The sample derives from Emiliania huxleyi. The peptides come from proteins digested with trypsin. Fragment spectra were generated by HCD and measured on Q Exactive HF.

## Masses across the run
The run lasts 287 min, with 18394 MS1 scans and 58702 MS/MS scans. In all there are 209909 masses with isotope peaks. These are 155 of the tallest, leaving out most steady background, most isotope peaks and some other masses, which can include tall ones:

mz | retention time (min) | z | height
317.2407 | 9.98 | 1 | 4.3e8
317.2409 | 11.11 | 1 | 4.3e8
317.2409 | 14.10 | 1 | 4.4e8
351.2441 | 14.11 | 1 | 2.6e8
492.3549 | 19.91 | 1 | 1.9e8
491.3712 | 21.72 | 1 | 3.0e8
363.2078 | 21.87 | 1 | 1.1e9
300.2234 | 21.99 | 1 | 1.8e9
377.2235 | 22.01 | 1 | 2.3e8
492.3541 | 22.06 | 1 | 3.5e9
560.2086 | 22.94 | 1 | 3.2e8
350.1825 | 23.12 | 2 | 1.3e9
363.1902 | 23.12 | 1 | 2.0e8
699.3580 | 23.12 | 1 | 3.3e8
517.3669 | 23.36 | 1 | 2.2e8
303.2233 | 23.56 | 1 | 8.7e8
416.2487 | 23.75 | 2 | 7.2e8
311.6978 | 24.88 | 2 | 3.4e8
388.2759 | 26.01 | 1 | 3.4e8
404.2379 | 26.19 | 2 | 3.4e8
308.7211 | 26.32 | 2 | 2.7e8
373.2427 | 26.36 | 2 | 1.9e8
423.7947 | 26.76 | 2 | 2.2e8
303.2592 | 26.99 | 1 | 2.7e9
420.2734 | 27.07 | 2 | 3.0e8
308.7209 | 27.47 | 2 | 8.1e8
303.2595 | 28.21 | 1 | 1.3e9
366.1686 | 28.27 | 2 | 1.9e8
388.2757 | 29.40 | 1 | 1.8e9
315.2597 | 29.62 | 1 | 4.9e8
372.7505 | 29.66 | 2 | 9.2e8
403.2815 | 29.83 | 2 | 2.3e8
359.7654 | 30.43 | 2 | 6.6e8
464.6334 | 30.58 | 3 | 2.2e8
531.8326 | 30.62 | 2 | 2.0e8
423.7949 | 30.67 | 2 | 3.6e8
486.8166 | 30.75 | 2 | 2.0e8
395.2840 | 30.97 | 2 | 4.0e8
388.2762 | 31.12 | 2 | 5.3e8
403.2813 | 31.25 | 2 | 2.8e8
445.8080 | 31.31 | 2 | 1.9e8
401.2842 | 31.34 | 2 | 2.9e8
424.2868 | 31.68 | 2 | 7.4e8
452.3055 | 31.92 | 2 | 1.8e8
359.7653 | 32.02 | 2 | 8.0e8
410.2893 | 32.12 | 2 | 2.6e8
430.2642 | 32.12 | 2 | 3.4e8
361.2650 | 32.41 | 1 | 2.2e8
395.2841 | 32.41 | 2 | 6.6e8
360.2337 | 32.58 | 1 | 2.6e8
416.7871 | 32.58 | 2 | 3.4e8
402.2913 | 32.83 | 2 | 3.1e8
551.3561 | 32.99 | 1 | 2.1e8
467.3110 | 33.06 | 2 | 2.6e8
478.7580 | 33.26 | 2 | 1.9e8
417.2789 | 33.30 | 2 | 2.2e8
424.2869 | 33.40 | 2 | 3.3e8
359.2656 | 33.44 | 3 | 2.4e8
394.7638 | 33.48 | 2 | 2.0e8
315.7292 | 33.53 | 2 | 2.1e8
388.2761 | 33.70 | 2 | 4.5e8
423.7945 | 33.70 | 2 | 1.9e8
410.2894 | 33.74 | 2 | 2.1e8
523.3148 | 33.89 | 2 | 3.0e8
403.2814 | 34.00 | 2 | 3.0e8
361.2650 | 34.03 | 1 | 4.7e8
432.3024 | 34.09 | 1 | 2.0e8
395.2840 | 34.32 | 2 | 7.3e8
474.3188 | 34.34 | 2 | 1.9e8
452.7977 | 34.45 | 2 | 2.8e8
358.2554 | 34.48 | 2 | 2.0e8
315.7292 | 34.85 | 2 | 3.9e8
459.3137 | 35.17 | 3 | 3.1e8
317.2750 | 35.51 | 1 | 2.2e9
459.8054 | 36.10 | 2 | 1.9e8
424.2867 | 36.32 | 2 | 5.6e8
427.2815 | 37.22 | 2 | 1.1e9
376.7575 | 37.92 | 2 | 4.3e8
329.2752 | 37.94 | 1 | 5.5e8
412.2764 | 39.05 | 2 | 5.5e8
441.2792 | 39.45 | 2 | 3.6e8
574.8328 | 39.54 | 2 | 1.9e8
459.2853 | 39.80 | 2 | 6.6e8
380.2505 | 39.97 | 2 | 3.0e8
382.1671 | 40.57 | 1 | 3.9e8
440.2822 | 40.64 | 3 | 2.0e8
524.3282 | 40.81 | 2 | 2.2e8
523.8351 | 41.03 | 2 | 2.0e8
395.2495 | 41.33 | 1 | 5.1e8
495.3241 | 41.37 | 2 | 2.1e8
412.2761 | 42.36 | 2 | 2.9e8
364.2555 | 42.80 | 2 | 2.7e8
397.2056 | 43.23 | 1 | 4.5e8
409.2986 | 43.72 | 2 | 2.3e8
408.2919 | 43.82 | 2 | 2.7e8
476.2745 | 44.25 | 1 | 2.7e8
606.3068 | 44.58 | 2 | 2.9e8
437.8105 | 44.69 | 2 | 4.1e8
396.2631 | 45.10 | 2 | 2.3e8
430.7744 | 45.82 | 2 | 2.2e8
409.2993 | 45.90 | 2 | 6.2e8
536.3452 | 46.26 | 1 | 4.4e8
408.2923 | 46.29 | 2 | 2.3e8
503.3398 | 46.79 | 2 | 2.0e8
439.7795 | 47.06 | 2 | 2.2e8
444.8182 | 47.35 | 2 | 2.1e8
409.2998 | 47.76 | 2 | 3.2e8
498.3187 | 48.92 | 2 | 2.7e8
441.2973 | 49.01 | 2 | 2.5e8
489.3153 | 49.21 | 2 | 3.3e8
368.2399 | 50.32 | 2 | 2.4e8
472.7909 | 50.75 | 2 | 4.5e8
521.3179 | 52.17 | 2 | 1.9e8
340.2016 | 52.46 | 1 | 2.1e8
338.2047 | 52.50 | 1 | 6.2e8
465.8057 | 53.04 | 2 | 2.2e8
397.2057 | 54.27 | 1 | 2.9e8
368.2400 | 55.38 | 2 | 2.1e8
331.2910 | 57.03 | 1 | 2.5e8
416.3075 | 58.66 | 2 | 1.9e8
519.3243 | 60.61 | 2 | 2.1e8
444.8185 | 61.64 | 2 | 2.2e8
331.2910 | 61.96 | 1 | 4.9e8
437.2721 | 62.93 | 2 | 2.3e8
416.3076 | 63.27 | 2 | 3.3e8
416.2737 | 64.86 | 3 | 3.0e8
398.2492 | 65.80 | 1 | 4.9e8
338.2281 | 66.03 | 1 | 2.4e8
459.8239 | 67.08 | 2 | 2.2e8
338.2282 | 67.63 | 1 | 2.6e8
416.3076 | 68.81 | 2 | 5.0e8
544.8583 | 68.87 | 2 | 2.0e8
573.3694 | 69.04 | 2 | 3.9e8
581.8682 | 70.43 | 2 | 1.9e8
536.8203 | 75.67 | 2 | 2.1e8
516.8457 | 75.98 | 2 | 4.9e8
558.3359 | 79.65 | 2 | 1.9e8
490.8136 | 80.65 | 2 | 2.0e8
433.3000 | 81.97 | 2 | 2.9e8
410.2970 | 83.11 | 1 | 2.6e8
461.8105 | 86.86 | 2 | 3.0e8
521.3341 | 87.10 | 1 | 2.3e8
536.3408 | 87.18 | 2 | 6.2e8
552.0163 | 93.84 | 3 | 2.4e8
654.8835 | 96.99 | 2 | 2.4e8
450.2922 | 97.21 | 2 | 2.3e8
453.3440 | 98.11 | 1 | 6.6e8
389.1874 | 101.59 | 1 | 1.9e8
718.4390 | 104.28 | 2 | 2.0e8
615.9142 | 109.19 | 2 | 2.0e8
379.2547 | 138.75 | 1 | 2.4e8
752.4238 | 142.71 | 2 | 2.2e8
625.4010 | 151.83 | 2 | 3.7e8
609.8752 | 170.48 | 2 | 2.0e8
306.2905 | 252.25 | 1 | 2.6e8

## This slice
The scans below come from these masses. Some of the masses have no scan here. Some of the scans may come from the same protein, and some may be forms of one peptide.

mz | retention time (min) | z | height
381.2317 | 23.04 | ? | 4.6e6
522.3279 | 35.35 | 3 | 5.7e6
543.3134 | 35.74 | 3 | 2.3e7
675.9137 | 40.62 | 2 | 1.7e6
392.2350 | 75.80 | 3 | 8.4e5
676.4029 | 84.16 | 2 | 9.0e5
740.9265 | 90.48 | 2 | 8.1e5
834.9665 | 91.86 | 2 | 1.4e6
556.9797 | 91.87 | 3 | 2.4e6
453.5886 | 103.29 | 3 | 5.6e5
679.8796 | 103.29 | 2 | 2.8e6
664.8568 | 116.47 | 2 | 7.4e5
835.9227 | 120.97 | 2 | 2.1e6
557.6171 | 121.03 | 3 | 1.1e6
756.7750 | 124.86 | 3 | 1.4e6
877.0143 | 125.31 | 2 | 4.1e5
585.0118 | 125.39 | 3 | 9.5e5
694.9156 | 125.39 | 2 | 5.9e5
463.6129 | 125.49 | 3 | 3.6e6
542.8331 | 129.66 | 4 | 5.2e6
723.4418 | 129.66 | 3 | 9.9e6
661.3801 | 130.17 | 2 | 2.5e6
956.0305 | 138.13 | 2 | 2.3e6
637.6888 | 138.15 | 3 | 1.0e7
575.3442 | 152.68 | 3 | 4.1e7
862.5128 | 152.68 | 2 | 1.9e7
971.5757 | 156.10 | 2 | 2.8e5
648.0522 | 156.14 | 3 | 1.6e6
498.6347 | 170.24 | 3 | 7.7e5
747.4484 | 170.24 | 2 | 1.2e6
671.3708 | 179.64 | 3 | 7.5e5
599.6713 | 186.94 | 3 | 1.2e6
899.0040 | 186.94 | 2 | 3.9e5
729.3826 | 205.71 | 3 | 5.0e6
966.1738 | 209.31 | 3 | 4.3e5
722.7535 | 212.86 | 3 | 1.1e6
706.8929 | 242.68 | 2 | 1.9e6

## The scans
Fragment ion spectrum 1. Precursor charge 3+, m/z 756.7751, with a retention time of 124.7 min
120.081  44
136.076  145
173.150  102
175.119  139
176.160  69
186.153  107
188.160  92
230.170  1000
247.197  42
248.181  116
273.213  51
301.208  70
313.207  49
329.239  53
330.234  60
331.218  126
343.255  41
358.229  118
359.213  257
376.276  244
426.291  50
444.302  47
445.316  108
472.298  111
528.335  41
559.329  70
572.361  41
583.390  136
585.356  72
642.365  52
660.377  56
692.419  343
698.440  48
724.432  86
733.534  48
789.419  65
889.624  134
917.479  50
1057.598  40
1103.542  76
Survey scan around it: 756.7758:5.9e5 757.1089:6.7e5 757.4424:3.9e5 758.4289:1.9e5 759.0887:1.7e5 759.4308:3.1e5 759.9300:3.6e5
Putative IDs: {"[TMT6plex]-ELSTEQADYIGVK[TMT6plex]K[TMT6plex]": "99%"}
From: Adenosylhomocysteinase (EHUX00137_LOCUS45828, A0A6V2YQE6)
Marked peaks: intact tag = 230.170 | b1 = 359.213 | y1 = 376.276 | Y immonium = 136.076 | y6 2+ = 583.390 | y4 = 889.624 | a1 = 331.218 | b2 = 472.298 | y4 2+ = 445.316 | b8 = 1103.542 | b3 = 559.329 | b5 = 789.419 | b4 = 660.377 | b4-H2O = 642.365 | b6 = 917.479 | y2 = 733.534 | a2 = 444.302

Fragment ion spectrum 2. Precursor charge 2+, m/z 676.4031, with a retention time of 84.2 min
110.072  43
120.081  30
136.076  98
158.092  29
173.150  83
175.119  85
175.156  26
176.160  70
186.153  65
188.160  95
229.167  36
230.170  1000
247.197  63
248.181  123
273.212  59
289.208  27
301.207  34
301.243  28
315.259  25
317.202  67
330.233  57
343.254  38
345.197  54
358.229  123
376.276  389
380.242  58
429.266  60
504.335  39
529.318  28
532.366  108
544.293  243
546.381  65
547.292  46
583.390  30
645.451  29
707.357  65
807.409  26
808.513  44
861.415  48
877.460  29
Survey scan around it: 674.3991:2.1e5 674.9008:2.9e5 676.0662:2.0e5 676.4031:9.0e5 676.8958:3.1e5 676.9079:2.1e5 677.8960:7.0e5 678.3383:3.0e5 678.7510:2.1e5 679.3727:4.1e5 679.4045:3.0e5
Putative IDs: {"[TMT6plex]-QADYIGVK[TMT6plex]": "99%"}
From: Adenosylhomocysteinase (EHUX00137_LOCUS45828, A0A6V2YQE6)
Marked peaks: intact tag = 230.170 | y1 = 376.276 | b3 = 544.293 | b1 = 358.229 | y3 = 532.366 | Y immonium = 136.076 | b4 = 707.357 | b2 = 429.266 | a1 = 330.233 | y5 = 808.513 | b6 = 877.460 | y4 = 645.451

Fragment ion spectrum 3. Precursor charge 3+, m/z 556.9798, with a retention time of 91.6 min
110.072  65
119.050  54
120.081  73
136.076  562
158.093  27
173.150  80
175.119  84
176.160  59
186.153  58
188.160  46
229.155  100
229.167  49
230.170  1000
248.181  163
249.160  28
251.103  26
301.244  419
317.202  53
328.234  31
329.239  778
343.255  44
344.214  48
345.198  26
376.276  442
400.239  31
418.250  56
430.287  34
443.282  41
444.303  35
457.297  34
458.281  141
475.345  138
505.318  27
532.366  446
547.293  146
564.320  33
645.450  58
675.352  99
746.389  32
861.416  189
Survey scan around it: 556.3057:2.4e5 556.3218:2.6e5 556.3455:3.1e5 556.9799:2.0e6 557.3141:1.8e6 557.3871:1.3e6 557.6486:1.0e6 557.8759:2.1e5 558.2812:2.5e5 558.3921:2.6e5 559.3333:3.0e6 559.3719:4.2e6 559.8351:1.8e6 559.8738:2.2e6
Against scan 2, the neutral mass is about 317.13 Da heavier. The peaks in common include that scan's y1, y3 and y4. Shifted by that mass: that scan's b1 to 675.352 (b4 here), b2 to 746.389 (b5 here), b3 to 861.416 (b6 here).
Putative IDs: {"[TMT6plex]-STEQADYIGVK[TMT6plex]": "99%"}
From: Adenosylhomocysteinase (EHUX00137_LOCUS45828, A0A6V2YQE6)
Marked peaks: intact tag = 230.170 | Y immonium = 136.076 | y3 = 532.366 | y1 = 376.276 | b6 = 861.416 | b3 = 547.293 | y2 = 475.345 | b4 = 675.352 | y4 = 645.450 | b2 = 418.250 | b1 = 317.202 | b5 = 746.389 | b2-H2O = 400.239

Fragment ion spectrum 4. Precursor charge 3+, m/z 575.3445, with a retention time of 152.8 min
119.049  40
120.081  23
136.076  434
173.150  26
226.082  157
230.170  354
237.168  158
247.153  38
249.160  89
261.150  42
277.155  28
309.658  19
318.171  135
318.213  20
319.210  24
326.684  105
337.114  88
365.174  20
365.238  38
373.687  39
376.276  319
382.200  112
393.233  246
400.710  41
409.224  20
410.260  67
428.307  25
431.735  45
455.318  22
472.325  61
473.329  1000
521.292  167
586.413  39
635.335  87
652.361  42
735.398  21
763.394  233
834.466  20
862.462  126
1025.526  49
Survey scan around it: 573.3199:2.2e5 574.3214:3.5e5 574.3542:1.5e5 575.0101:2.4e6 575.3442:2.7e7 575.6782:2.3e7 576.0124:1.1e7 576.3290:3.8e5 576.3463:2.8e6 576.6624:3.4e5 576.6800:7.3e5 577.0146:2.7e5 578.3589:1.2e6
Putative IDs: {"[TMT6plex]-YQNQVYLLPK[TMT6plex]": "99%"}
From: Adenosylhomocysteinase (EHUX00137_LOCUS45828, A0A6V2YQE6)
Marked peaks: y2 = 473.329 | Y immonium = 136.076 | intact tag = 230.170 | y1 = 376.276 | b1 = 393.233 | b4 = 763.394 | b2 = 521.292 | y2 2+ = 237.168 | b5 = 862.462 | internal-YL-CO = 249.160 | b3 = 635.335 | b6 = 1025.526 | y3 = 586.413 | a1 = 365.238 | internal-YL = 277.155 | y2-H2O = 455.318 | a4 = 735.398 | a5 = 834.466

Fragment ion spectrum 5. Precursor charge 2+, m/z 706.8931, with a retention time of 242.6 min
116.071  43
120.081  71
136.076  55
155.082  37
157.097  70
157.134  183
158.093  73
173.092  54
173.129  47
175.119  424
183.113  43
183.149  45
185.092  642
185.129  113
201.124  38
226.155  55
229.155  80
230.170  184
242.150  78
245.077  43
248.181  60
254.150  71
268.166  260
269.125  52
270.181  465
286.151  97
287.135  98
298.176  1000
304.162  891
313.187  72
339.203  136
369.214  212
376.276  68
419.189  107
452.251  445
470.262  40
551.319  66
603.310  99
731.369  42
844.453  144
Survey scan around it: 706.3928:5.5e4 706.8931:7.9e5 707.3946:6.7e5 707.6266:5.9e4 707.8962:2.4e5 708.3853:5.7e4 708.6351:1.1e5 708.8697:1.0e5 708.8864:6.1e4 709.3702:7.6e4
Putative IDs: {"[Acetyl]-AALATVLQAIDER": "99%"}
From: Uncharacterized protein (EMIHUDRAFT_198874, R1D8W5)
Marked peaks: b3 = 298.176 | y2 = 304.162 | b2 = 185.092 | a3 = 270.181 | b5-H2O = 452.251 | y1 = 175.119 | b4 = 369.214 | internal-AL-CO = 157.134 | y7 = 844.453 | internal-AL = 185.129 | y3 = 419.189 | y5 = 603.310 | y2-NH3 = 287.135 | y2-H2O = 286.151 | internal-LQ = 242.150 | y1-NH3 = 158.093 | internal-LQA = 313.187 | a2 = 157.097 | b6-H2O = 551.319 | internal-AT = 173.092 | internal-TV-CO = 173.129 | internal-TV-H2O = 183.113 | internal-DE = 245.077 | y6 = 731.369 | b5 = 470.262 | internal-TV = 201.124 | internal-AT-H2O = 155.082

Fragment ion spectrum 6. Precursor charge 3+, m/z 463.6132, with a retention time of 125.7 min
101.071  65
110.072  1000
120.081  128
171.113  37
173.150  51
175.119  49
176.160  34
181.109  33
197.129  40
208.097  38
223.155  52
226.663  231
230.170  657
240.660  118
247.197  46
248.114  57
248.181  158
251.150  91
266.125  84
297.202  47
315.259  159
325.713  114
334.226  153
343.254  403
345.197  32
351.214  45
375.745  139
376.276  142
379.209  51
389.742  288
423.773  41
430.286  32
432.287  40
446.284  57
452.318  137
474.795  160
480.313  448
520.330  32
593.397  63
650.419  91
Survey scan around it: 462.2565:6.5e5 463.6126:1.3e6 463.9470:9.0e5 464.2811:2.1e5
Putative IDs: {"[TMT6plex]-LHLGQLGAHLT": "98%"}
From: Adenosylhomocysteinase (EHUX00137_LOCUS45828, A0A6V2YQE6)
Marked peaks: H immonium = 110.072 | intact tag = 230.170 | b2 = 480.313 | b1 = 343.254 | b5 2+ = 389.742 | b7 2+ = 474.795 | a1 = 315.259 | a2 = 452.318 | b2 2+ = 240.660 | b4 2+ = 325.713 | internal-HL = 251.150 | b4 = 650.419 | internal-GAH = 266.125 | Q immonium = 101.071 | b3 = 593.397 | b6 2+ = 446.284 | internal-HL-CO = 223.155 | internal-LGAH = 379.209 | b3 2+ = 297.202 | internal-LG = 171.113

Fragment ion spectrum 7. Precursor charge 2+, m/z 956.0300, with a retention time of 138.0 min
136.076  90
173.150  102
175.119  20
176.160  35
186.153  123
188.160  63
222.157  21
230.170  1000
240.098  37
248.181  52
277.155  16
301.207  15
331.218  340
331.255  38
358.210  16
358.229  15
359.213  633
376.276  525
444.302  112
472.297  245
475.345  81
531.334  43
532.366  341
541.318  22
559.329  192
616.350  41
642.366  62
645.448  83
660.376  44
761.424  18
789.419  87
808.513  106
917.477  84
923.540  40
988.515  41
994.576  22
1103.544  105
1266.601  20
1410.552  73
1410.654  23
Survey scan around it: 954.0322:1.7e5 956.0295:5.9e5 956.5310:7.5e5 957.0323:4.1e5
Compared with scan 3, this peptide measures about 242.13 Da heavier. Recurring here: that scan's y1, y2, y3 and y4. Moved by the same mass: that scan's b1 to 559.329 (b3 here), b2 to 660.376 (b4 here), b3 to 789.419 (b5 here), b4 to 917.477 (b6 here), b5 to 988.515 (b7 here).
Putative IDs: {"[TMT6plex]-ELSTEQADYIGVK[TMT6plex]": "99%"}
From: Adenosylhomocysteinase (EHUX00137_LOCUS45828, A0A6V2YQE6)
Marked peaks: intact tag = 230.170 | b1 = 359.213 | y1 = 376.276 | y3 = 532.366 | a1 = 331.218 | b2 = 472.297 | b3 = 559.329 | a2 = 444.302 | y5 = 808.513 | b8 = 1103.544 | Y immonium = 136.076 | b5 = 789.419 | b6 = 917.477 | y4 = 645.448 | y2 = 475.345 | b4-H2O = 642.366 | b4 = 660.376 | a3 = 531.334 | b7 = 988.515 | y6 = 923.540 | y7 = 994.576 | b3-H2O = 541.318 | b9 = 1266.601 | a5 = 761.424 | internal-YI = 277.155

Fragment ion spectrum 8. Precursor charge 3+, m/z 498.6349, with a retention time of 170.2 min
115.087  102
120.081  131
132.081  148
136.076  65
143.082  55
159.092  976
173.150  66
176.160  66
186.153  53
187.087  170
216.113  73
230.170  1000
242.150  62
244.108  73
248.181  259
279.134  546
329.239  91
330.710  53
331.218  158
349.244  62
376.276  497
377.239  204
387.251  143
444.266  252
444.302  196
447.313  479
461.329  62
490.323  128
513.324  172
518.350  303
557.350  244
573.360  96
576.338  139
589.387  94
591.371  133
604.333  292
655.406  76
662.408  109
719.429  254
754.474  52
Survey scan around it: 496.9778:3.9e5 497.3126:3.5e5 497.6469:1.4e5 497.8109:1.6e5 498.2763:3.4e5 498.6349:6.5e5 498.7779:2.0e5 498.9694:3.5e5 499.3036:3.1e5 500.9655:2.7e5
Putative IDs: {"[TMT6plex]-FITAGWAAAK[TMT6plex]": "99%"}
From: Glutamate-1-semialdehyde 2,1-aminomutase (EHUX00137_LOCUS33504, A0A7S3T7A8)
Marked peaks: intact tag = 230.170 | W immonium = 159.092 | y1 = 376.276 | y2 = 447.313 | y3 = 518.350 | b5 = 719.429 | b1 = 377.239 | b3 = 591.371 | F immonium = 120.081 | b2 = 490.323 | b4 = 662.408 | internal-AA-CO = 115.087 | b3-H2O = 573.360 | y4 = 589.387 | internal-GW-CO = 216.113 | internal-GW = 244.108 | a1 = 349.244 | internal-AA = 143.082

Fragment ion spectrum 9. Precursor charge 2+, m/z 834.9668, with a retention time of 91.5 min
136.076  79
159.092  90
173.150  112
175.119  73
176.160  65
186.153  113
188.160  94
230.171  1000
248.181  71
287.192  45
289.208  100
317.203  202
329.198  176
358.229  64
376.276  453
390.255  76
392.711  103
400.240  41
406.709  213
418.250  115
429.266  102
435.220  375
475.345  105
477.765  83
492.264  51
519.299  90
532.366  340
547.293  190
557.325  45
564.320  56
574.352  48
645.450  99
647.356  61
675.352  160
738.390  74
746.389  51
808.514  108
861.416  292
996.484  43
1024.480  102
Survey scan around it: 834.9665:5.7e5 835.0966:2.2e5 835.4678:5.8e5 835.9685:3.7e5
The same neutral mass as scan 3, at another charge and at about the same time. The peaks in common include scan 3's b3, b4, b5, b6, y1, y2, y3 and y4.
Putative IDs: {"[TMT6plex]-STEQADYIGVK[TMT6plex]": "99%"}
From: Adenosylhomocysteinase (EHUX00137_LOCUS45828, A0A6V2YQE6)
Marked peaks: intact tag = 230.171 | y1 = 376.276 | y3 = 532.366 | b6 = 861.416 | b1 = 317.203 | b3 = 547.293 | b4 = 675.352 | b2 = 418.250 | y5 = 808.514 | y2 = 475.345 | b7 = 1024.480 | a1 = 289.208 | y4 = 645.450 | a3 = 519.299 | Y immonium = 136.076 | a2 = 390.255 | a4 = 647.356 | b5 = 746.389 | a7 = 996.484 | b2-H2O = 400.240

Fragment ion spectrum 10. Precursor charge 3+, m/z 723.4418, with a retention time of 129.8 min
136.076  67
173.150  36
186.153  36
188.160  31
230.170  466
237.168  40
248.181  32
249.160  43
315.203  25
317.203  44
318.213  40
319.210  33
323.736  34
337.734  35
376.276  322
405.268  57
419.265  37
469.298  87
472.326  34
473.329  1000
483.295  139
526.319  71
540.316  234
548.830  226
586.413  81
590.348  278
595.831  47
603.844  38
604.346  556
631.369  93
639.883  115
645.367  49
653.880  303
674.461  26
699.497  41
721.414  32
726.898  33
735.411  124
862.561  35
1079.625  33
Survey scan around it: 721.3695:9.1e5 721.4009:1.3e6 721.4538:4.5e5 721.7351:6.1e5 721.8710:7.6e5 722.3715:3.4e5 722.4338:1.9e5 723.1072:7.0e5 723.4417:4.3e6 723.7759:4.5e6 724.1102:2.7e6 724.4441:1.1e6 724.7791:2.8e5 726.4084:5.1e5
Against scan 4, the neutral mass is about 444.29 Da heavier. Shared peaks include that scan's y1, y2, y2 2+ and y3. Moved by the same mass: scan 4's b3 to 1079.625 (b5 here).
Putative IDs: {"[TMT6plex]-SK[TMT6plex]YQNQVYLLPK[TMT6plex]": "99%"}
From: Adenosylhomocysteinase (EHUX00137_LOCUS45828, A0A6V2YQE6)
Marked peaks: y2 = 473.329 | b6 2+ = 604.346 | intact tag = 230.170 | y1 = 376.276 | b7 2+ = 653.880 | b5 2+ = 540.316 | b4 2+ = 483.295 | b8 2+ = 735.411 | y3 = 586.413 | Y immonium = 136.076 | b7-NH3 2+ = 645.367 | b6-NH3 2+ = 595.831 | b1 = 317.203 | y4 = 699.497 | y2 2+ = 237.168 | b3 2+ = 419.265 | y5 = 862.561 | b2 2+ = 337.734 | b8-NH3 2+ = 726.898 | b5 = 1079.625 | b2 = 674.461

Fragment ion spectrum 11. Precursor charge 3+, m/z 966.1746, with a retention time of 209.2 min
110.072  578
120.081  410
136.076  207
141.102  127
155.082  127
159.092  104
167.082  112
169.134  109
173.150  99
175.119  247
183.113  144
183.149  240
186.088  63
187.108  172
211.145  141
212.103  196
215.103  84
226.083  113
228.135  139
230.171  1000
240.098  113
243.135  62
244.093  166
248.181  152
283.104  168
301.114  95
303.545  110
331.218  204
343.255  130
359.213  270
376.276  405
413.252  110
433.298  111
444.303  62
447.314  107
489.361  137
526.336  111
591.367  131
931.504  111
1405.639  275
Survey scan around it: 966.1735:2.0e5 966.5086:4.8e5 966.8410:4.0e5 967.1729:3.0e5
Putative IDs: no reliable match

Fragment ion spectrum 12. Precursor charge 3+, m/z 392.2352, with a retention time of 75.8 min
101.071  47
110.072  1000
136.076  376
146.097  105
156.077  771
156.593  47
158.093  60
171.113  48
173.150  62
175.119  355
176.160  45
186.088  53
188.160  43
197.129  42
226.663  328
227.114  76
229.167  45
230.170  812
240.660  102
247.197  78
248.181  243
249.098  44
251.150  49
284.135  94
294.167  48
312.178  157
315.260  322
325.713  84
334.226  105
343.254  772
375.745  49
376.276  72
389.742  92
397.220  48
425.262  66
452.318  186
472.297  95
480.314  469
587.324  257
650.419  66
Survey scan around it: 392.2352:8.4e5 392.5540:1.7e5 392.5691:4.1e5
Against scan 6, the neutral mass is about 214.13 Da lighter. The peaks in common include scan 6's b1, b2, b2 2+, b4, b4 2+ and b5 2+.
Putative IDs: {"[TMT6plex]-LHLGQLGAH": "99%"}
From: Adenosylhomocysteinase (EHUX00137_LOCUS45828, A0A6V2YQE6)
Marked peaks: H immonium = 110.072 | intact tag = 230.170 | b1 = 343.254 | y1 = 156.077 | b2 = 480.314 | a1 = 315.260 | a2 = 452.318 | b2 2+ = 240.660 | y3 = 284.135 | b5 2+ = 389.742 | b4 2+ = 325.713 | y2 = 227.114 | b4 = 650.419 | internal-GQ-CO = 158.093 | internal-GQ = 186.088 | internal-HL = 251.150 | y4 = 397.220 | internal-LG = 171.113 | Q immonium = 101.071

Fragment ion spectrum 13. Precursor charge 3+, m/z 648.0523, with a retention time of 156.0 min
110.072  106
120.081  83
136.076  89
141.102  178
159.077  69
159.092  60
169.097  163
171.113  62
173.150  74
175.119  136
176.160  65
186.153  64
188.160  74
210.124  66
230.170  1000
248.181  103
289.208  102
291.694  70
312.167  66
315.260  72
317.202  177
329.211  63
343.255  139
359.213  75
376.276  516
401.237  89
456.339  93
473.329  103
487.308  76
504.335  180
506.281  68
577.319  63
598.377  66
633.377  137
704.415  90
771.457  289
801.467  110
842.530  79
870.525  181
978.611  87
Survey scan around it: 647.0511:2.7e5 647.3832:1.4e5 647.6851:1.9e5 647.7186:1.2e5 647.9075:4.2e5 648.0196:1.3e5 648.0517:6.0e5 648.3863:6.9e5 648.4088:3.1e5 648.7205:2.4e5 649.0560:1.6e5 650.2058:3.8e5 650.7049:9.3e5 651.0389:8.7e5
Putative IDs: {"[TMT6plex]-LLSGGGGVLGTPAEQK[TMT6plex]": "99%"}
From: Uncharacterized protein (EMIHUDRAFT_198874, R1D8W5)
Marked peaks: intact tag = 230.170 | y1 = 376.276 | b7 = 771.457 | b8 = 870.525 | y2 = 504.335 | b1 = 343.255 | y3 = 633.377 | y5 = 801.467 | b2 = 456.339 | y4 = 704.415 | y5 2+ = 401.237 | a8 = 842.530 | y2-NH3 = 487.308 | a1 = 315.260

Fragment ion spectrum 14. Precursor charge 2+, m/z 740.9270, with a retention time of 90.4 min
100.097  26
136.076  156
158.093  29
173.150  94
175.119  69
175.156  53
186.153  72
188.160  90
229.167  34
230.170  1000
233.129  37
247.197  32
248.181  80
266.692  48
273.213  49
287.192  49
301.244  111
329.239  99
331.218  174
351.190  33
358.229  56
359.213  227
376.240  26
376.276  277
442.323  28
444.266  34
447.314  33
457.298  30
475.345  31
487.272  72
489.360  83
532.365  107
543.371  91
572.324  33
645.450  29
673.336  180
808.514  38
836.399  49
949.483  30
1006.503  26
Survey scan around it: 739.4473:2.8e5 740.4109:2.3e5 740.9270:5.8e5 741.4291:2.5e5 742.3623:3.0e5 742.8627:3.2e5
Against scan 2, this peptide measures about 129.05 Da heavier. Shared peaks include that scan's y1, y3, y4 and y5. Shifted by that mass: scan 2's b1 to 487.272 (b2 here), b3 to 673.336 (b4 here), b4 to 836.399 (b5 here), b6 to 1006.503 (b7 here).
Putative IDs: {"[TMT6plex]-EQADYIGVK[TMT6plex]": "99%"}
From: Adenosylhomocysteinase (EHUX00137_LOCUS45828, A0A6V2YQE6)
Marked peaks: intact tag = 230.170 | y1 = 376.276 | b1 = 359.213 | b4 = 673.336 | a1 = 331.218 | Y immonium = 136.076 | y3 = 532.365 | b2 = 487.272 | b5 = 836.399 | y5 = 808.514 | y2 = 475.345 | b6 = 949.483 | y4 = 645.450 | b7 = 1006.503

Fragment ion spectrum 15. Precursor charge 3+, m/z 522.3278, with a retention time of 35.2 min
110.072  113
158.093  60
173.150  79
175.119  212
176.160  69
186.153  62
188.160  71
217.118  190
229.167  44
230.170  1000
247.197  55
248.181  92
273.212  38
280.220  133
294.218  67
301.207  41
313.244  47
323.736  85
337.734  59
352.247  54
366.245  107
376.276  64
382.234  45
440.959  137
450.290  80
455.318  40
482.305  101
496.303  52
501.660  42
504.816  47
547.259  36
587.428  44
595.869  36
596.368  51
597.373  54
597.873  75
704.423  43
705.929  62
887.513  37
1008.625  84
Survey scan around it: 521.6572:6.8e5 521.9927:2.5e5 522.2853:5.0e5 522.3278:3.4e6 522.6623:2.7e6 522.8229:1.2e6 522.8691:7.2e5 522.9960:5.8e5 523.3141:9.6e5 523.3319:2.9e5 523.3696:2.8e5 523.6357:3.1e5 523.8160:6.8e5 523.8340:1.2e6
Putative IDs: {"[TMT6plex]-K[TMT6plex]SGPYK[TMT6plex]PT": "65%"}
From: Adenosylhomocysteinase (EHUX00137_LOCUS45828, A0A6V2YQE6), if the peptide is right
Marked peaks: intact tag = 230.170 | y2 = 217.118 | b3 2+ = 366.245 | b1 2+ = 294.218 | b2 2+ = 337.734 | b5 2+ = 496.303 | b1 = 587.428

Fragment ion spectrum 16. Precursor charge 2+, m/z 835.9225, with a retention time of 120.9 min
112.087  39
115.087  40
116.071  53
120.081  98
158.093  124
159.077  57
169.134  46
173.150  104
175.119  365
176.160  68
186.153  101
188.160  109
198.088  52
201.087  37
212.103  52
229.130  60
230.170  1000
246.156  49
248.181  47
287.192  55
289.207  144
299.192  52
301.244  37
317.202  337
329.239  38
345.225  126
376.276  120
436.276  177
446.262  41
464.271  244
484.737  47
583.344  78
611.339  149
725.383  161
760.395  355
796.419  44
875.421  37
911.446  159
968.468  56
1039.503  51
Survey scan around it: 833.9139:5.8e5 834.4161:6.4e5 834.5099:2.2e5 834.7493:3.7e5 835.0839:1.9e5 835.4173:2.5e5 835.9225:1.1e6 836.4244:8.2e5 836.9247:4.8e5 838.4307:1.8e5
Putative IDs: {"[TMT6plex]-SFFNADGASAEVAR": "99%"}
From: Glutamate-1-semialdehyde 2,1-aminomutase (EHUX00137_LOCUS33504, A0A7S3T7A8)
Marked peaks: intact tag = 230.170 | y1 = 175.119 | y8 = 760.395 | b1 = 317.202 | b2 = 464.271 | a2 = 436.276 | b4 = 725.383 | b6 = 911.446 | b3 = 611.339 | a1 = 289.207 | y3 = 345.225 | y1-NH3 = 158.093 | F immonium = 120.081 | a3 = 583.344 | y2-NH3 = 229.130 | internal-AS = 159.077 | b7 = 968.468 | b8 = 1039.503 | y2 = 246.156 | b5 = 796.419 | b2-H2O = 446.262 | R-NH3 immonium = 112.087 | y9 = 875.421 | internal-AE = 201.087

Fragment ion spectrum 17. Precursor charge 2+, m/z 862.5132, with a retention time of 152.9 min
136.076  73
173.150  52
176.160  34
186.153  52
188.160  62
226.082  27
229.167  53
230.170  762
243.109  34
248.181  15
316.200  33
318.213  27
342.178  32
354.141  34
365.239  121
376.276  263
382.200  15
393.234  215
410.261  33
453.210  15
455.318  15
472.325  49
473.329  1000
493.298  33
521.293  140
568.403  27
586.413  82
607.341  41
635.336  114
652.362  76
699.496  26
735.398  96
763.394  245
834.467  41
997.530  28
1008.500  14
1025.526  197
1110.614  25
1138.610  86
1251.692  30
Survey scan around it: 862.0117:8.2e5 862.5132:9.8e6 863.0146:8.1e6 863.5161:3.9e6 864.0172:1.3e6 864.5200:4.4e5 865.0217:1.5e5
Same neutral mass as scan 4, in a different charge state and at about the same time. Shared peaks include that scan's b1, b2, b3, b4, b6, y1, y2 and y3.
Putative IDs: {"[TMT6plex]-YQNQVYLLPK[TMT6plex]": "99%"}
From: Adenosylhomocysteinase (EHUX00137_LOCUS45828, A0A6V2YQE6)
Marked peaks: y2 = 473.329 | intact tag = 230.170 | y1 = 376.276 | b4 = 763.394 | b1 = 393.234 | b6 = 1025.526 | b2 = 521.293 | a1 = 365.239 | b3 = 635.336 | a4 = 735.398 | b7 = 1138.610 | y3 = 586.413 | Y immonium = 136.076 | a3 = 607.341 | internal-QN = 243.109 | a2 = 493.298 | internal-NQV = 342.178 | b8 = 1251.692 | a6 = 997.530 | y3-H2O = 568.403 | y4 = 699.496 | a7 = 1110.614 | y2-H2O = 455.318 | b6-NH3 = 1008.500

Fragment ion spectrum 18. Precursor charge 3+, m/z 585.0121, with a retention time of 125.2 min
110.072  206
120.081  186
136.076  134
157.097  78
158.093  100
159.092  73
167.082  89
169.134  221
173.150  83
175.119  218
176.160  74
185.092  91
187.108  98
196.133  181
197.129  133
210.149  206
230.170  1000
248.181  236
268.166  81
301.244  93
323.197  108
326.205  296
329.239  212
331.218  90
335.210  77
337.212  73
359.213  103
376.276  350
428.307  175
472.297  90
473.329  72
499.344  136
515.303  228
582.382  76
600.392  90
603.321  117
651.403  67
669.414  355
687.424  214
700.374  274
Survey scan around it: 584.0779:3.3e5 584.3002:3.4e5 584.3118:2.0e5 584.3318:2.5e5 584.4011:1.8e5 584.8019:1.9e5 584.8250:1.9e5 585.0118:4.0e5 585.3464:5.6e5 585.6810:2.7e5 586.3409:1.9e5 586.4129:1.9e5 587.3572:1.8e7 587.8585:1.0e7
Putative IDs: {"[TMT6plex]-VVATSPVAVPSVQGGR": "99%"}
From: Uncharacterized protein (EMIHUDRAFT_220761, R1B6D6)
Marked peaks: intact tag = 230.170 | b5-H2O = 669.414 | y7 = 700.374 | y1 = 175.119 | b5 = 687.424 | b1 = 329.239 | b2 = 428.307 | b3 = 499.344 | y6 = 603.321 | y1-NH3 = 158.093 | a1 = 301.244 | b4 = 600.392 | internal-PVA = 268.166 | b4-H2O = 582.382

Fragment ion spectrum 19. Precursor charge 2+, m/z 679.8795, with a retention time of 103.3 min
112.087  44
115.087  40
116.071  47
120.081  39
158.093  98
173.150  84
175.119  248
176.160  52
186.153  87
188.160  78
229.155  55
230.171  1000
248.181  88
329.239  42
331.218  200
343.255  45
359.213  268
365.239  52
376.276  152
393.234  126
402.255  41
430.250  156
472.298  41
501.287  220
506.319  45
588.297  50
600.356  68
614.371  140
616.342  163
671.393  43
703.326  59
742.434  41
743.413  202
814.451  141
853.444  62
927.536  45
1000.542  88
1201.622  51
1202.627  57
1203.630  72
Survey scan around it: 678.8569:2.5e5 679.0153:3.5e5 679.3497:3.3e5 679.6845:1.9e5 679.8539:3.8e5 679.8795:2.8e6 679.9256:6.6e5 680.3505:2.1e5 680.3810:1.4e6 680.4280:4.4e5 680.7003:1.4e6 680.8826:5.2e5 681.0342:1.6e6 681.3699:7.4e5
Putative IDs: {"[TMT6plex]-EAALEALQER": "99%"}
From: Glutamate-1-semialdehyde 2,1-aminomutase (EHUX00137_LOCUS33504, A0A7S3T7A8)
Marked peaks: intact tag = 230.171 | b1 = 359.213 | y1 = 175.119 | b3 = 501.287 | b5 = 743.413 | a1 = 331.218 | y5 = 616.342 | b2 = 430.250 | b6 = 814.451 | b4 = 614.371 | y1-NH3 = 158.093 | y9 = 1000.542 | b7 = 927.536 | R-NH3 immonium = 112.087 | a2 = 402.255

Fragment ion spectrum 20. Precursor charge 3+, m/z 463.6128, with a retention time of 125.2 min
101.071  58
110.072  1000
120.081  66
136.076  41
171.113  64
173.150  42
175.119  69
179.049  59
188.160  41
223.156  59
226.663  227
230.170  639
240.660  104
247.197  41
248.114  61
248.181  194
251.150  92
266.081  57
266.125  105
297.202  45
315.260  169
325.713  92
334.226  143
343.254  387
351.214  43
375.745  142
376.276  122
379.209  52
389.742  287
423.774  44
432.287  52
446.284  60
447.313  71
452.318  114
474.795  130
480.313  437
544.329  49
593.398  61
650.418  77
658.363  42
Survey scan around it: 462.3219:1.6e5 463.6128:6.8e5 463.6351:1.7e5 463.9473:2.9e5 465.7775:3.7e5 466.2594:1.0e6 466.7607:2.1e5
The same precursor as scan 6. Shared peaks include scan 6's b2 2+, b3, b3 2+, b4, b4 2+, b5 2+, b6 2+ and b7 2+.
Putative IDs: {"[TMT6plex]-LHLGQLGAHLT": "98%"}
From: Adenosylhomocysteinase (EHUX00137_LOCUS45828, A0A6V2YQE6)
Marked peaks: H immonium = 110.072 | intact tag = 230.170 | b2 = 480.313 | b1 = 343.254 | b5 2+ = 389.742 | a1 = 315.260 | b7 2+ = 474.795 | a2 = 452.318 | internal-GAH = 266.125 | b2 2+ = 240.660 | b4 2+ = 325.713 | internal-HL = 251.150 | b4 = 650.418 | internal-LG = 171.113 | b3 = 593.398 | b6 2+ = 446.284 | internal-HL-CO = 223.156 | Q immonium = 101.071 | internal-LGAH = 379.209 | b3 2+ = 297.202

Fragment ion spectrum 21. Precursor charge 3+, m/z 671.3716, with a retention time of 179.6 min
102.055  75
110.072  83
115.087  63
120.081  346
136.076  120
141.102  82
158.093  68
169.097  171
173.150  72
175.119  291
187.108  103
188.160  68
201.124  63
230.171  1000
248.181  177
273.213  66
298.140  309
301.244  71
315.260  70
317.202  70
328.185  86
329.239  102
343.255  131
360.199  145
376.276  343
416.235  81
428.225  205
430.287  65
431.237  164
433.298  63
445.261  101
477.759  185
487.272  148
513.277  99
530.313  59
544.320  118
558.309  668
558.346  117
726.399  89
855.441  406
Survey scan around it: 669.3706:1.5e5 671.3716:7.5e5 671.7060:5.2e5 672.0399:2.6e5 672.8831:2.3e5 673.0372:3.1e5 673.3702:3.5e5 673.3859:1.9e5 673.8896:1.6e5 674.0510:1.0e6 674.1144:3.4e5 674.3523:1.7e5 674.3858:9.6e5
Putative IDs: {"[TMT6plex]-GEAAPAEVAAATSLLAGQR": "99%"}
From: CID domain-containing protein (EHUX00137_LOCUS19563, A0A7S3WE91)
Marked peaks: intact tag = 230.171 | b4 = 558.309 | b7 = 855.441 | internal-PAE = 298.140 | y1 = 175.119 | y4 = 431.237 | b3 = 487.272 | y3 = 360.199 | y5 = 544.320 | b6 = 726.399 | b2 = 416.235 | E immonium = 102.055 | y1-NH3 = 158.093 | a4 = 530.313

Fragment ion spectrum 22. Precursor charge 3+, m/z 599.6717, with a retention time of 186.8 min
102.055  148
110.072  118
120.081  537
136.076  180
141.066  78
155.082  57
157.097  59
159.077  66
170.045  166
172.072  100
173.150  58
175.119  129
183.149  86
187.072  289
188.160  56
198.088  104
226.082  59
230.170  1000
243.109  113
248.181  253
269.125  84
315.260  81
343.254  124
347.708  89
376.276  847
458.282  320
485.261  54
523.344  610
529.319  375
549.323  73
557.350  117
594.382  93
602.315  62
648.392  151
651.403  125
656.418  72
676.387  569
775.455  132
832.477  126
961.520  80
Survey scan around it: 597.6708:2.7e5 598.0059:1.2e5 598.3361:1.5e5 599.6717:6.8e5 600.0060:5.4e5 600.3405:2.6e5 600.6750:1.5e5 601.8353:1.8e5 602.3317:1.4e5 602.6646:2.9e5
Putative IDs: {"[TMT6plex]-IDAFVGEANGAFK[TMT6plex]": "99%"}
From: Glutamate-1-semialdehyde 2,1-aminomutase (EHUX00137_LOCUS33504, A0A7S3T7A8)
Marked peaks: intact tag = 230.170 | y1 = 376.276 | y2 = 523.344 | b4 = 676.387 | F immonium = 120.081 | b3 = 529.319 | b2 = 458.282 | internal-DA = 187.072 | a4 = 648.392 | E immonium = 102.055 | b5 = 775.455 | b6 = 832.477 | y4 = 651.403 | b1 = 343.254 | internal-ANG = 243.109 | internal-NG = 172.072 | y3 = 594.382 | a1 = 315.260 | b7 = 961.520 | internal-DA-CO = 159.077 | internal-VG = 157.097

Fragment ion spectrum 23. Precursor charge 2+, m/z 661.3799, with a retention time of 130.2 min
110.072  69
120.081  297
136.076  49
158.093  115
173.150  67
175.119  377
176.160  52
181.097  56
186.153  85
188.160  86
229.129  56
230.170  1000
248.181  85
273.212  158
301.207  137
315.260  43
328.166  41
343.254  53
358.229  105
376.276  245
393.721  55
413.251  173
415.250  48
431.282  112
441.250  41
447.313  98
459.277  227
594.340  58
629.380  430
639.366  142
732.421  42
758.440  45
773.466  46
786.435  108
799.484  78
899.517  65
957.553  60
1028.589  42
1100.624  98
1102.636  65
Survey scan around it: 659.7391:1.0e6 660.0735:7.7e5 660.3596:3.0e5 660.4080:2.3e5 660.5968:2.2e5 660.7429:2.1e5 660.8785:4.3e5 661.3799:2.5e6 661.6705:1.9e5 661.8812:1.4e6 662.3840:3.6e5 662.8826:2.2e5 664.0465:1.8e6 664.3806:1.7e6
Putative IDs: no confident match

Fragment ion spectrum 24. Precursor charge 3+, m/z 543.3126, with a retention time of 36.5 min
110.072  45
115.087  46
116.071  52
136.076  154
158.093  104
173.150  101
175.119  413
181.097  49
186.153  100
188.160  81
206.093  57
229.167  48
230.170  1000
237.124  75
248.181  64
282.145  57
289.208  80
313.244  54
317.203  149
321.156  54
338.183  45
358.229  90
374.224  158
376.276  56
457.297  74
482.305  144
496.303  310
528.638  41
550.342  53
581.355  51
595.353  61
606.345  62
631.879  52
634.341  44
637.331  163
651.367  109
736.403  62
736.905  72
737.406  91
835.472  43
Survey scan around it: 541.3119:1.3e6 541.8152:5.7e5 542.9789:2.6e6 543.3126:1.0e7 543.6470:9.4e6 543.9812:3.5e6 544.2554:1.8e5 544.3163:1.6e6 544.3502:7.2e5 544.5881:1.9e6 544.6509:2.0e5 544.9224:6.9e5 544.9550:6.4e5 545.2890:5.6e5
Putative IDs: {"[TMT6plex]-SGPYK[TMT6plex]PTTYR": "99%"}
From: Adenosylhomocysteinase (EHUX00137_LOCUS45828, A0A6V2YQE6)
Marked peaks: intact tag = 230.170 | y1 = 175.119 | b5 2+ = 496.303 | y5 = 637.331 | b2 = 374.224 | Y immonium = 136.076 | b1 = 317.203 | y1-NH3 = 158.093 | a1 = 289.208 | a4 = 606.345 | b7 2+ = 595.353 | y2-NH3 = 321.156 | y2 = 338.183 | b4 = 634.341

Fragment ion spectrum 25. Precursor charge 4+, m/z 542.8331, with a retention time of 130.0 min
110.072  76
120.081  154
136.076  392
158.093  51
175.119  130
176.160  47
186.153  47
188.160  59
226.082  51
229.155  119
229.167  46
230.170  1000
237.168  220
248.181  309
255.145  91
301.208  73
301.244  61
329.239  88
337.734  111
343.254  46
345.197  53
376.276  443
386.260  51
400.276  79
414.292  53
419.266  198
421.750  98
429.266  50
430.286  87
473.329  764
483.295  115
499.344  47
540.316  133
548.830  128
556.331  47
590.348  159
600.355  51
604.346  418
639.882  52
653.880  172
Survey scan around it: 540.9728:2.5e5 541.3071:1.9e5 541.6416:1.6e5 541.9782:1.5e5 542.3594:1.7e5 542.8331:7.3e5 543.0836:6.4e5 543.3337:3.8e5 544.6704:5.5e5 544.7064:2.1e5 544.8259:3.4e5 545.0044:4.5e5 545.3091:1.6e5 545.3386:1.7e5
Same neutral mass as scan 10, in a different charge state and at about the same time. The peaks in common include scan 10's b3 2+, b4 2+, b5 2+, b6 2+, b7 2+, y1, y2 and y2 2+.
Putative IDs: {"[TMT6plex]-SK[TMT6plex]YQNQVYLLPK[TMT6plex]": "99%"}
From: Adenosylhomocysteinase (EHUX00137_LOCUS45828, A0A6V2YQE6)
Marked peaks: intact tag = 230.170 | y2 = 473.329 | y1 = 376.276 | b6 2+ = 604.346 | Y immonium = 136.076 | y2 2+ = 237.168 | b3 2+ = 419.266 | b7 2+ = 653.880 | b5 2+ = 540.316 | b4 2+ = 483.295 | b2 2+ = 337.734

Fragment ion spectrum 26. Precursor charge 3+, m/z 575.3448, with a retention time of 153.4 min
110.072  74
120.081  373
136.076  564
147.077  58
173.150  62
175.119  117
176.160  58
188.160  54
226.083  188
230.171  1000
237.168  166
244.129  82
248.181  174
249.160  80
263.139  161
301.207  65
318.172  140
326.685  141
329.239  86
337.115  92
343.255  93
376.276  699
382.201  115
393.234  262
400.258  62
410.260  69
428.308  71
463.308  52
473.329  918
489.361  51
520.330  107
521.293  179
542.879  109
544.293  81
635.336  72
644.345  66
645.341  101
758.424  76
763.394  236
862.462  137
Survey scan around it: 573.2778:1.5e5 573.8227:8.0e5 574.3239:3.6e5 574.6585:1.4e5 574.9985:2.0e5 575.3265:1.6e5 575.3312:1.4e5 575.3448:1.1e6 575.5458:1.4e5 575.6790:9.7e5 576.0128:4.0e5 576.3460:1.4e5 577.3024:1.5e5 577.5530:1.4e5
The same neutral mass as scan 17, in a different charge state. Recurring here: that scan's b1, b2, b3, b4, y1 and y2.
Putative IDs: {"[TMT6plex]-YQNQVYLLPK[TMT6plex]": "99%"}
From: Adenosylhomocysteinase (EHUX00137_LOCUS45828, A0A6V2YQE6)
Marked peaks: intact tag = 230.171 | y2 = 473.329 | y1 = 376.276 | Y immonium = 136.076 | b1 = 393.234 | b4 = 763.394 | b2 = 521.293 | y2 2+ = 237.168 | internal-VY = 263.139 | b5 = 862.462 | b3 = 635.336

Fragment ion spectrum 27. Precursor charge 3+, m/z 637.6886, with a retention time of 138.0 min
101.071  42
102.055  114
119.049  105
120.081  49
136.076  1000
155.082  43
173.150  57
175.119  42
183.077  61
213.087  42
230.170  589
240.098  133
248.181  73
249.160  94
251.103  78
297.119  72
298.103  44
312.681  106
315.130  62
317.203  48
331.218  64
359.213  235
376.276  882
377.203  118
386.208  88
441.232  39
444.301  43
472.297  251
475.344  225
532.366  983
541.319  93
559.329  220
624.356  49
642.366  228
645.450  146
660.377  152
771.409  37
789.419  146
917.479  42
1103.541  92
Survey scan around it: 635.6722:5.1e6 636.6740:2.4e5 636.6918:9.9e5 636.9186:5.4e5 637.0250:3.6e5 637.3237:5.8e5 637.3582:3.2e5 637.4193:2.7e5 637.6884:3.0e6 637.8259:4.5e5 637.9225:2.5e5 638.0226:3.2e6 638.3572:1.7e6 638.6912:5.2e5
The same neutral mass as scan 7, at another charge and at about the same time. Recurring here: that scan's b4, b5, b6, b8, y1, y2, y3 and y4.
Putative IDs: {"[TMT6plex]-ELSTEQADYIGVK[TMT6plex]": "99%"}
From: Adenosylhomocysteinase (EHUX00137_LOCUS45828, A0A6V2YQE6)
Marked peaks: Y immonium = 136.076 | y3 = 532.366 | y1 = 376.276 | intact tag = 230.170 | b2 = 472.297 | b1 = 359.213 | b4-H2O = 642.366 | y2 = 475.344 | b3 = 559.329 | b4 = 660.377 | y4 = 645.450 | b5 = 789.419 | E immonium = 102.055 | b3-H2O = 541.319 | b8 = 1103.541 | a1 = 331.218 | internal-QAD = 315.130 | a2 = 444.301 | b6 = 917.479 | Q immonium = 101.071 | b5-H2O = 771.409

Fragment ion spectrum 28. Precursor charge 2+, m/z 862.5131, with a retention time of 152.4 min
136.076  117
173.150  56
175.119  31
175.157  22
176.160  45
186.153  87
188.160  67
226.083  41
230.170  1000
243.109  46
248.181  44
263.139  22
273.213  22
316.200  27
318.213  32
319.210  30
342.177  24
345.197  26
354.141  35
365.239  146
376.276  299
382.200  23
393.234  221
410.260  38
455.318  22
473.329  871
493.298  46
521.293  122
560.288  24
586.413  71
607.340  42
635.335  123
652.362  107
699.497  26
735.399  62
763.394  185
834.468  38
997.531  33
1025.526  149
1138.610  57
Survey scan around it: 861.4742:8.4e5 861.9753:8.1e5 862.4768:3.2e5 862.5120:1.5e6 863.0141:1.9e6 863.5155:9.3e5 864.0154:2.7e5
The same neutral mass as scan 4, at another charge and at about the same time. Shared peaks include scan 4's b1, b2, b3, b4, b6, y1, y2 and y3.
Putative IDs: {"[TMT6plex]-YQNQVYLLPK[TMT6plex]": "99%"}
From: Adenosylhomocysteinase (EHUX00137_LOCUS45828, A0A6V2YQE6)
Marked peaks: intact tag = 230.170 | y2 = 473.329 | y1 = 376.276 | b1 = 393.234 | b4 = 763.394 | b6 = 1025.526 | a1 = 365.239 | b3 = 635.335 | b2 = 521.293 | Y immonium = 136.076 | y3 = 586.413 | a4 = 735.399 | b7 = 1138.610 | a2 = 493.298 | internal-QN = 243.109 | a3 = 607.340 | a6 = 997.531 | y4 = 699.497 | internal-NQV = 342.177 | y2-H2O = 455.318 | internal-VY = 263.139

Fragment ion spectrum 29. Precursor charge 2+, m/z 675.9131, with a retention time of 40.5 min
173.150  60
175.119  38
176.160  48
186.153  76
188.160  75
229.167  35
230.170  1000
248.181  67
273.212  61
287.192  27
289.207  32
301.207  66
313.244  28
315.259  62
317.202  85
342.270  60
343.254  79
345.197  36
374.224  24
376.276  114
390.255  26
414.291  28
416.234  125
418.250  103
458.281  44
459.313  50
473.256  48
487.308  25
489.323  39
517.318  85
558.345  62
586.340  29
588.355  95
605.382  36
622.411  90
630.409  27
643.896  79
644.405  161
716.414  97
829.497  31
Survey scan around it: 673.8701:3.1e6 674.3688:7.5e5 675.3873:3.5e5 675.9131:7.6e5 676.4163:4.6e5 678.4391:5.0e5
Putative IDs: no confident match

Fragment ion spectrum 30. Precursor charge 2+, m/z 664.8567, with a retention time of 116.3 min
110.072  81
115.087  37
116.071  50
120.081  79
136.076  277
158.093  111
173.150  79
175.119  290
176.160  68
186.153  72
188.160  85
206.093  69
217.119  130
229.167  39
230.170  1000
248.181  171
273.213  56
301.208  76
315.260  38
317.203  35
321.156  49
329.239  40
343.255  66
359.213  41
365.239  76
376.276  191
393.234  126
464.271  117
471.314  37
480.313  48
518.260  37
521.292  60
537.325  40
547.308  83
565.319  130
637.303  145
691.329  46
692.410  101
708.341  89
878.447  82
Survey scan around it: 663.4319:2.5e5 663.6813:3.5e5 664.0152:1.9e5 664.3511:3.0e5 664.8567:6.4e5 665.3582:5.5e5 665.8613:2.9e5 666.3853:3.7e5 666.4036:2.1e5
Putative IDs: {"[TMT6plex]-YEDAIGIYR": "99%"}
From: J domain-containing protein (EMIHUDRAFT_454697, R1FXR1)
Marked peaks: intact tag = 230.170 | y1 = 175.119 | Y immonium = 136.076 | b3 = 637.303 | b1 = 393.234 | y1-NH3 = 158.093 | y6 = 692.410 | b4 = 708.341 | b6 = 878.447 | a1 = 365.239 | y2-NH3 = 321.156

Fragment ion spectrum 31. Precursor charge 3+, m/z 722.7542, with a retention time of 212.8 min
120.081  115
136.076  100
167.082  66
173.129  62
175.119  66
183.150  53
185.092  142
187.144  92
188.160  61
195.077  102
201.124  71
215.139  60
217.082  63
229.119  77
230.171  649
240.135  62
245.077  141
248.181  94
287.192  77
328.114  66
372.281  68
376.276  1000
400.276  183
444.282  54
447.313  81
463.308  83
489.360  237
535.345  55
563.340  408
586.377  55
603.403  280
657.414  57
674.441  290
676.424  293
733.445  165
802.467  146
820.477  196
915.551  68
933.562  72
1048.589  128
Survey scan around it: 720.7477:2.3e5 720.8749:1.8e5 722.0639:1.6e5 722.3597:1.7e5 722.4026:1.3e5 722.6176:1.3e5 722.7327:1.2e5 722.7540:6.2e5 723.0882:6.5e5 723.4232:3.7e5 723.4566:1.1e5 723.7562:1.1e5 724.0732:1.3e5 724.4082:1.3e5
Putative IDs: {"[TMT6plex]-GLYLGSLDETTLANIK[TMT6plex]": "99%"}
From: Glutamate-1-semialdehyde 2,1-aminomutase (EHUX00137_LOCUS33504, A0A7S3T7A8)
Marked peaks: y1 = 376.276 | intact tag = 230.171 | b3 = 563.340 | b4 = 676.424 | y4 = 674.441 | y3 = 603.403 | y2 = 489.360 | b6 = 820.477 | b2 = 400.276 | b5 = 733.445 | y13 2+ = 802.467 | internal-DE = 245.077 | b8 = 1048.589 | Y immonium = 136.076 | internal-TL-CO = 187.144 | b1 = 287.192 | internal-LD = 229.119 | b7 = 933.562 | internal-SL = 201.124 | b7-H2O = 915.551 | a2 = 372.281 | internal-DE-CO = 217.082 | internal-SL-CO = 173.129 | internal-TL = 215.139 | y4-NH3 = 657.414 | y3-NH3 = 586.377 | a3 = 535.345

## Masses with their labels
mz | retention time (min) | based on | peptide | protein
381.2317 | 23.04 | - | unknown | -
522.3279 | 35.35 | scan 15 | [TMT6plex]-K[TMT6plex]SGPYK[TMT6plex]PT (uncertain) | Adenosylhomocysteinase (A0A6V2YQE6), if the peptide is right
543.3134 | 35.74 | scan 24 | [TMT6plex]-SGPYK[TMT6plex]PTTYR | Adenosylhomocysteinase (A0A6V2YQE6)
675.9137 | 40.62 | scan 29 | unknown | -
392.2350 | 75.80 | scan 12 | [TMT6plex]-LHLGQLGAH | Adenosylhomocysteinase (A0A6V2YQE6)
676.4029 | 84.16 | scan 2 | [TMT6plex]-QADYIGVK[TMT6plex] | Adenosylhomocysteinase (A0A6V2YQE6)
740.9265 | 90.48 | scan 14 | [TMT6plex]-EQADYIGVK[TMT6plex] | Adenosylhomocysteinase (A0A6V2YQE6)
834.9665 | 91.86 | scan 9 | [TMT6plex]-STEQADYIGVK[TMT6plex] | Adenosylhomocysteinase (A0A6V2YQE6)
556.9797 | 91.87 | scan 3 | [TMT6plex]-STEQADYIGVK[TMT6plex] | Adenosylhomocysteinase (A0A6V2YQE6)
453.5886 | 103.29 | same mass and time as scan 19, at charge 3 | [TMT6plex]-EAALEALQER | Glutamate-1-semialdehyde 2,1-aminomutase (A0A7S3T7A8)
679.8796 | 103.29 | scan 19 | [TMT6plex]-EAALEALQER | Glutamate-1-semialdehyde 2,1-aminomutase (A0A7S3T7A8)
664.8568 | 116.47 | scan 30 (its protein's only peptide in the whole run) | [TMT6plex]-YEDAIGIYR | J domain-containing protein (R1FXR1) (rests on one peptide)
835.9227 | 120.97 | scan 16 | [TMT6plex]-SFFNADGASAEVAR | Glutamate-1-semialdehyde 2,1-aminomutase (A0A7S3T7A8)
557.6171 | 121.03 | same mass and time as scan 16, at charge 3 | [TMT6plex]-SFFNADGASAEVAR | Glutamate-1-semialdehyde 2,1-aminomutase (A0A7S3T7A8)
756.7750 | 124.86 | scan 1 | [TMT6plex]-ELSTEQADYIGVK[TMT6plex]K[TMT6plex] | Adenosylhomocysteinase (A0A6V2YQE6)
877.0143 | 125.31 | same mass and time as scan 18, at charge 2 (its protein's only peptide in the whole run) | [TMT6plex]-VVATSPVAVPSVQGGR | Uncharacterized protein (R1B6D6) (rests on one peptide)
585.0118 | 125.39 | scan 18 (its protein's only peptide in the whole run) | [TMT6plex]-VVATSPVAVPSVQGGR | Uncharacterized protein (R1B6D6) (rests on one peptide)
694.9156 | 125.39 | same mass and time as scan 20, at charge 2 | [TMT6plex]-LHLGQLGAHLT | Adenosylhomocysteinase (A0A6V2YQE6)
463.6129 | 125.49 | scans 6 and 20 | [TMT6plex]-LHLGQLGAHLT | Adenosylhomocysteinase (A0A6V2YQE6)
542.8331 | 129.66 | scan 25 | [TMT6plex]-SK[TMT6plex]YQNQVYLLPK[TMT6plex] | Adenosylhomocysteinase (A0A6V2YQE6)
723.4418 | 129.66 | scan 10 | [TMT6plex]-SK[TMT6plex]YQNQVYLLPK[TMT6plex] | Adenosylhomocysteinase (A0A6V2YQE6)
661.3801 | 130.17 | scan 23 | unknown | -
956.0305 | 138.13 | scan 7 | [TMT6plex]-ELSTEQADYIGVK[TMT6plex] | Adenosylhomocysteinase (A0A6V2YQE6)
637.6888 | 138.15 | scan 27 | [TMT6plex]-ELSTEQADYIGVK[TMT6plex] | Adenosylhomocysteinase (A0A6V2YQE6)
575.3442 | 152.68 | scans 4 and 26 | [TMT6plex]-YQNQVYLLPK[TMT6plex] | Adenosylhomocysteinase (A0A6V2YQE6)
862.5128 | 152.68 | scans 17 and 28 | [TMT6plex]-YQNQVYLLPK[TMT6plex] | Adenosylhomocysteinase (A0A6V2YQE6)
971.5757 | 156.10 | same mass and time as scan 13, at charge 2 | [TMT6plex]-LLSGGGGVLGTPAEQK[TMT6plex] | Uncharacterized protein (R1D8W5)
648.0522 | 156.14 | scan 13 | [TMT6plex]-LLSGGGGVLGTPAEQK[TMT6plex] | Uncharacterized protein (R1D8W5)
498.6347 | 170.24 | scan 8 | [TMT6plex]-FITAGWAAAK[TMT6plex] | Glutamate-1-semialdehyde 2,1-aminomutase (A0A7S3T7A8)
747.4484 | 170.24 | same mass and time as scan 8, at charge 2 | [TMT6plex]-FITAGWAAAK[TMT6plex] | Glutamate-1-semialdehyde 2,1-aminomutase (A0A7S3T7A8)
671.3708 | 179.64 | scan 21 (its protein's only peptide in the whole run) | [TMT6plex]-GEAAPAEVAAATSLLAGQR | CID domain-containing protein (A0A7S3WE91) (rests on one peptide)
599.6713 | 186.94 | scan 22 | [TMT6plex]-IDAFVGEANGAFK[TMT6plex] | Glutamate-1-semialdehyde 2,1-aminomutase (A0A7S3T7A8)
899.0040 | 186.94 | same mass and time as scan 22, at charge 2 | [TMT6plex]-IDAFVGEANGAFK[TMT6plex] | Glutamate-1-semialdehyde 2,1-aminomutase (A0A7S3T7A8)
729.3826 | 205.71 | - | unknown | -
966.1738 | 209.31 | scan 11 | unknown | -
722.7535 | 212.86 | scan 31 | [TMT6plex]-GLYLGSLDETTLANIK[TMT6plex] | Glutamate-1-semialdehyde 2,1-aminomutase (A0A7S3T7A8)
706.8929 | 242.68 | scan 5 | [Acetyl]-AALATVLQAIDER | Uncharacterized protein (R1D8W5)

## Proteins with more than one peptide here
- Scans 1, 2, 3, 4, 6, 7, 9, 10, 12, 14, 17, 20, 24, 25, 26, 27 and 28: 10 peptides of Adenosylhomocysteinase (EHUX00137_LOCUS45828, A0A6V2YQE6). These scans cover residues 458-469 and 478-512 of its 513 residues. Scan 15 may belong here too.
- Scans 5 and 13: 2 peptides of Uncharacterized protein (EMIHUDRAFT_198874, R1D8W5). These scans cover residues 2-14 and 149-164 of its 225 residues.
- Scans 8, 16, 19, 22 and 31: 5 peptides of Glutamate-1-semialdehyde 2,1-aminomutase (EHUX00137_LOCUS33504, A0A7S3T7A8). These scans cover residues 118-131, 134-143, 226-235, 238-253 and 492-504 of its 610 residues.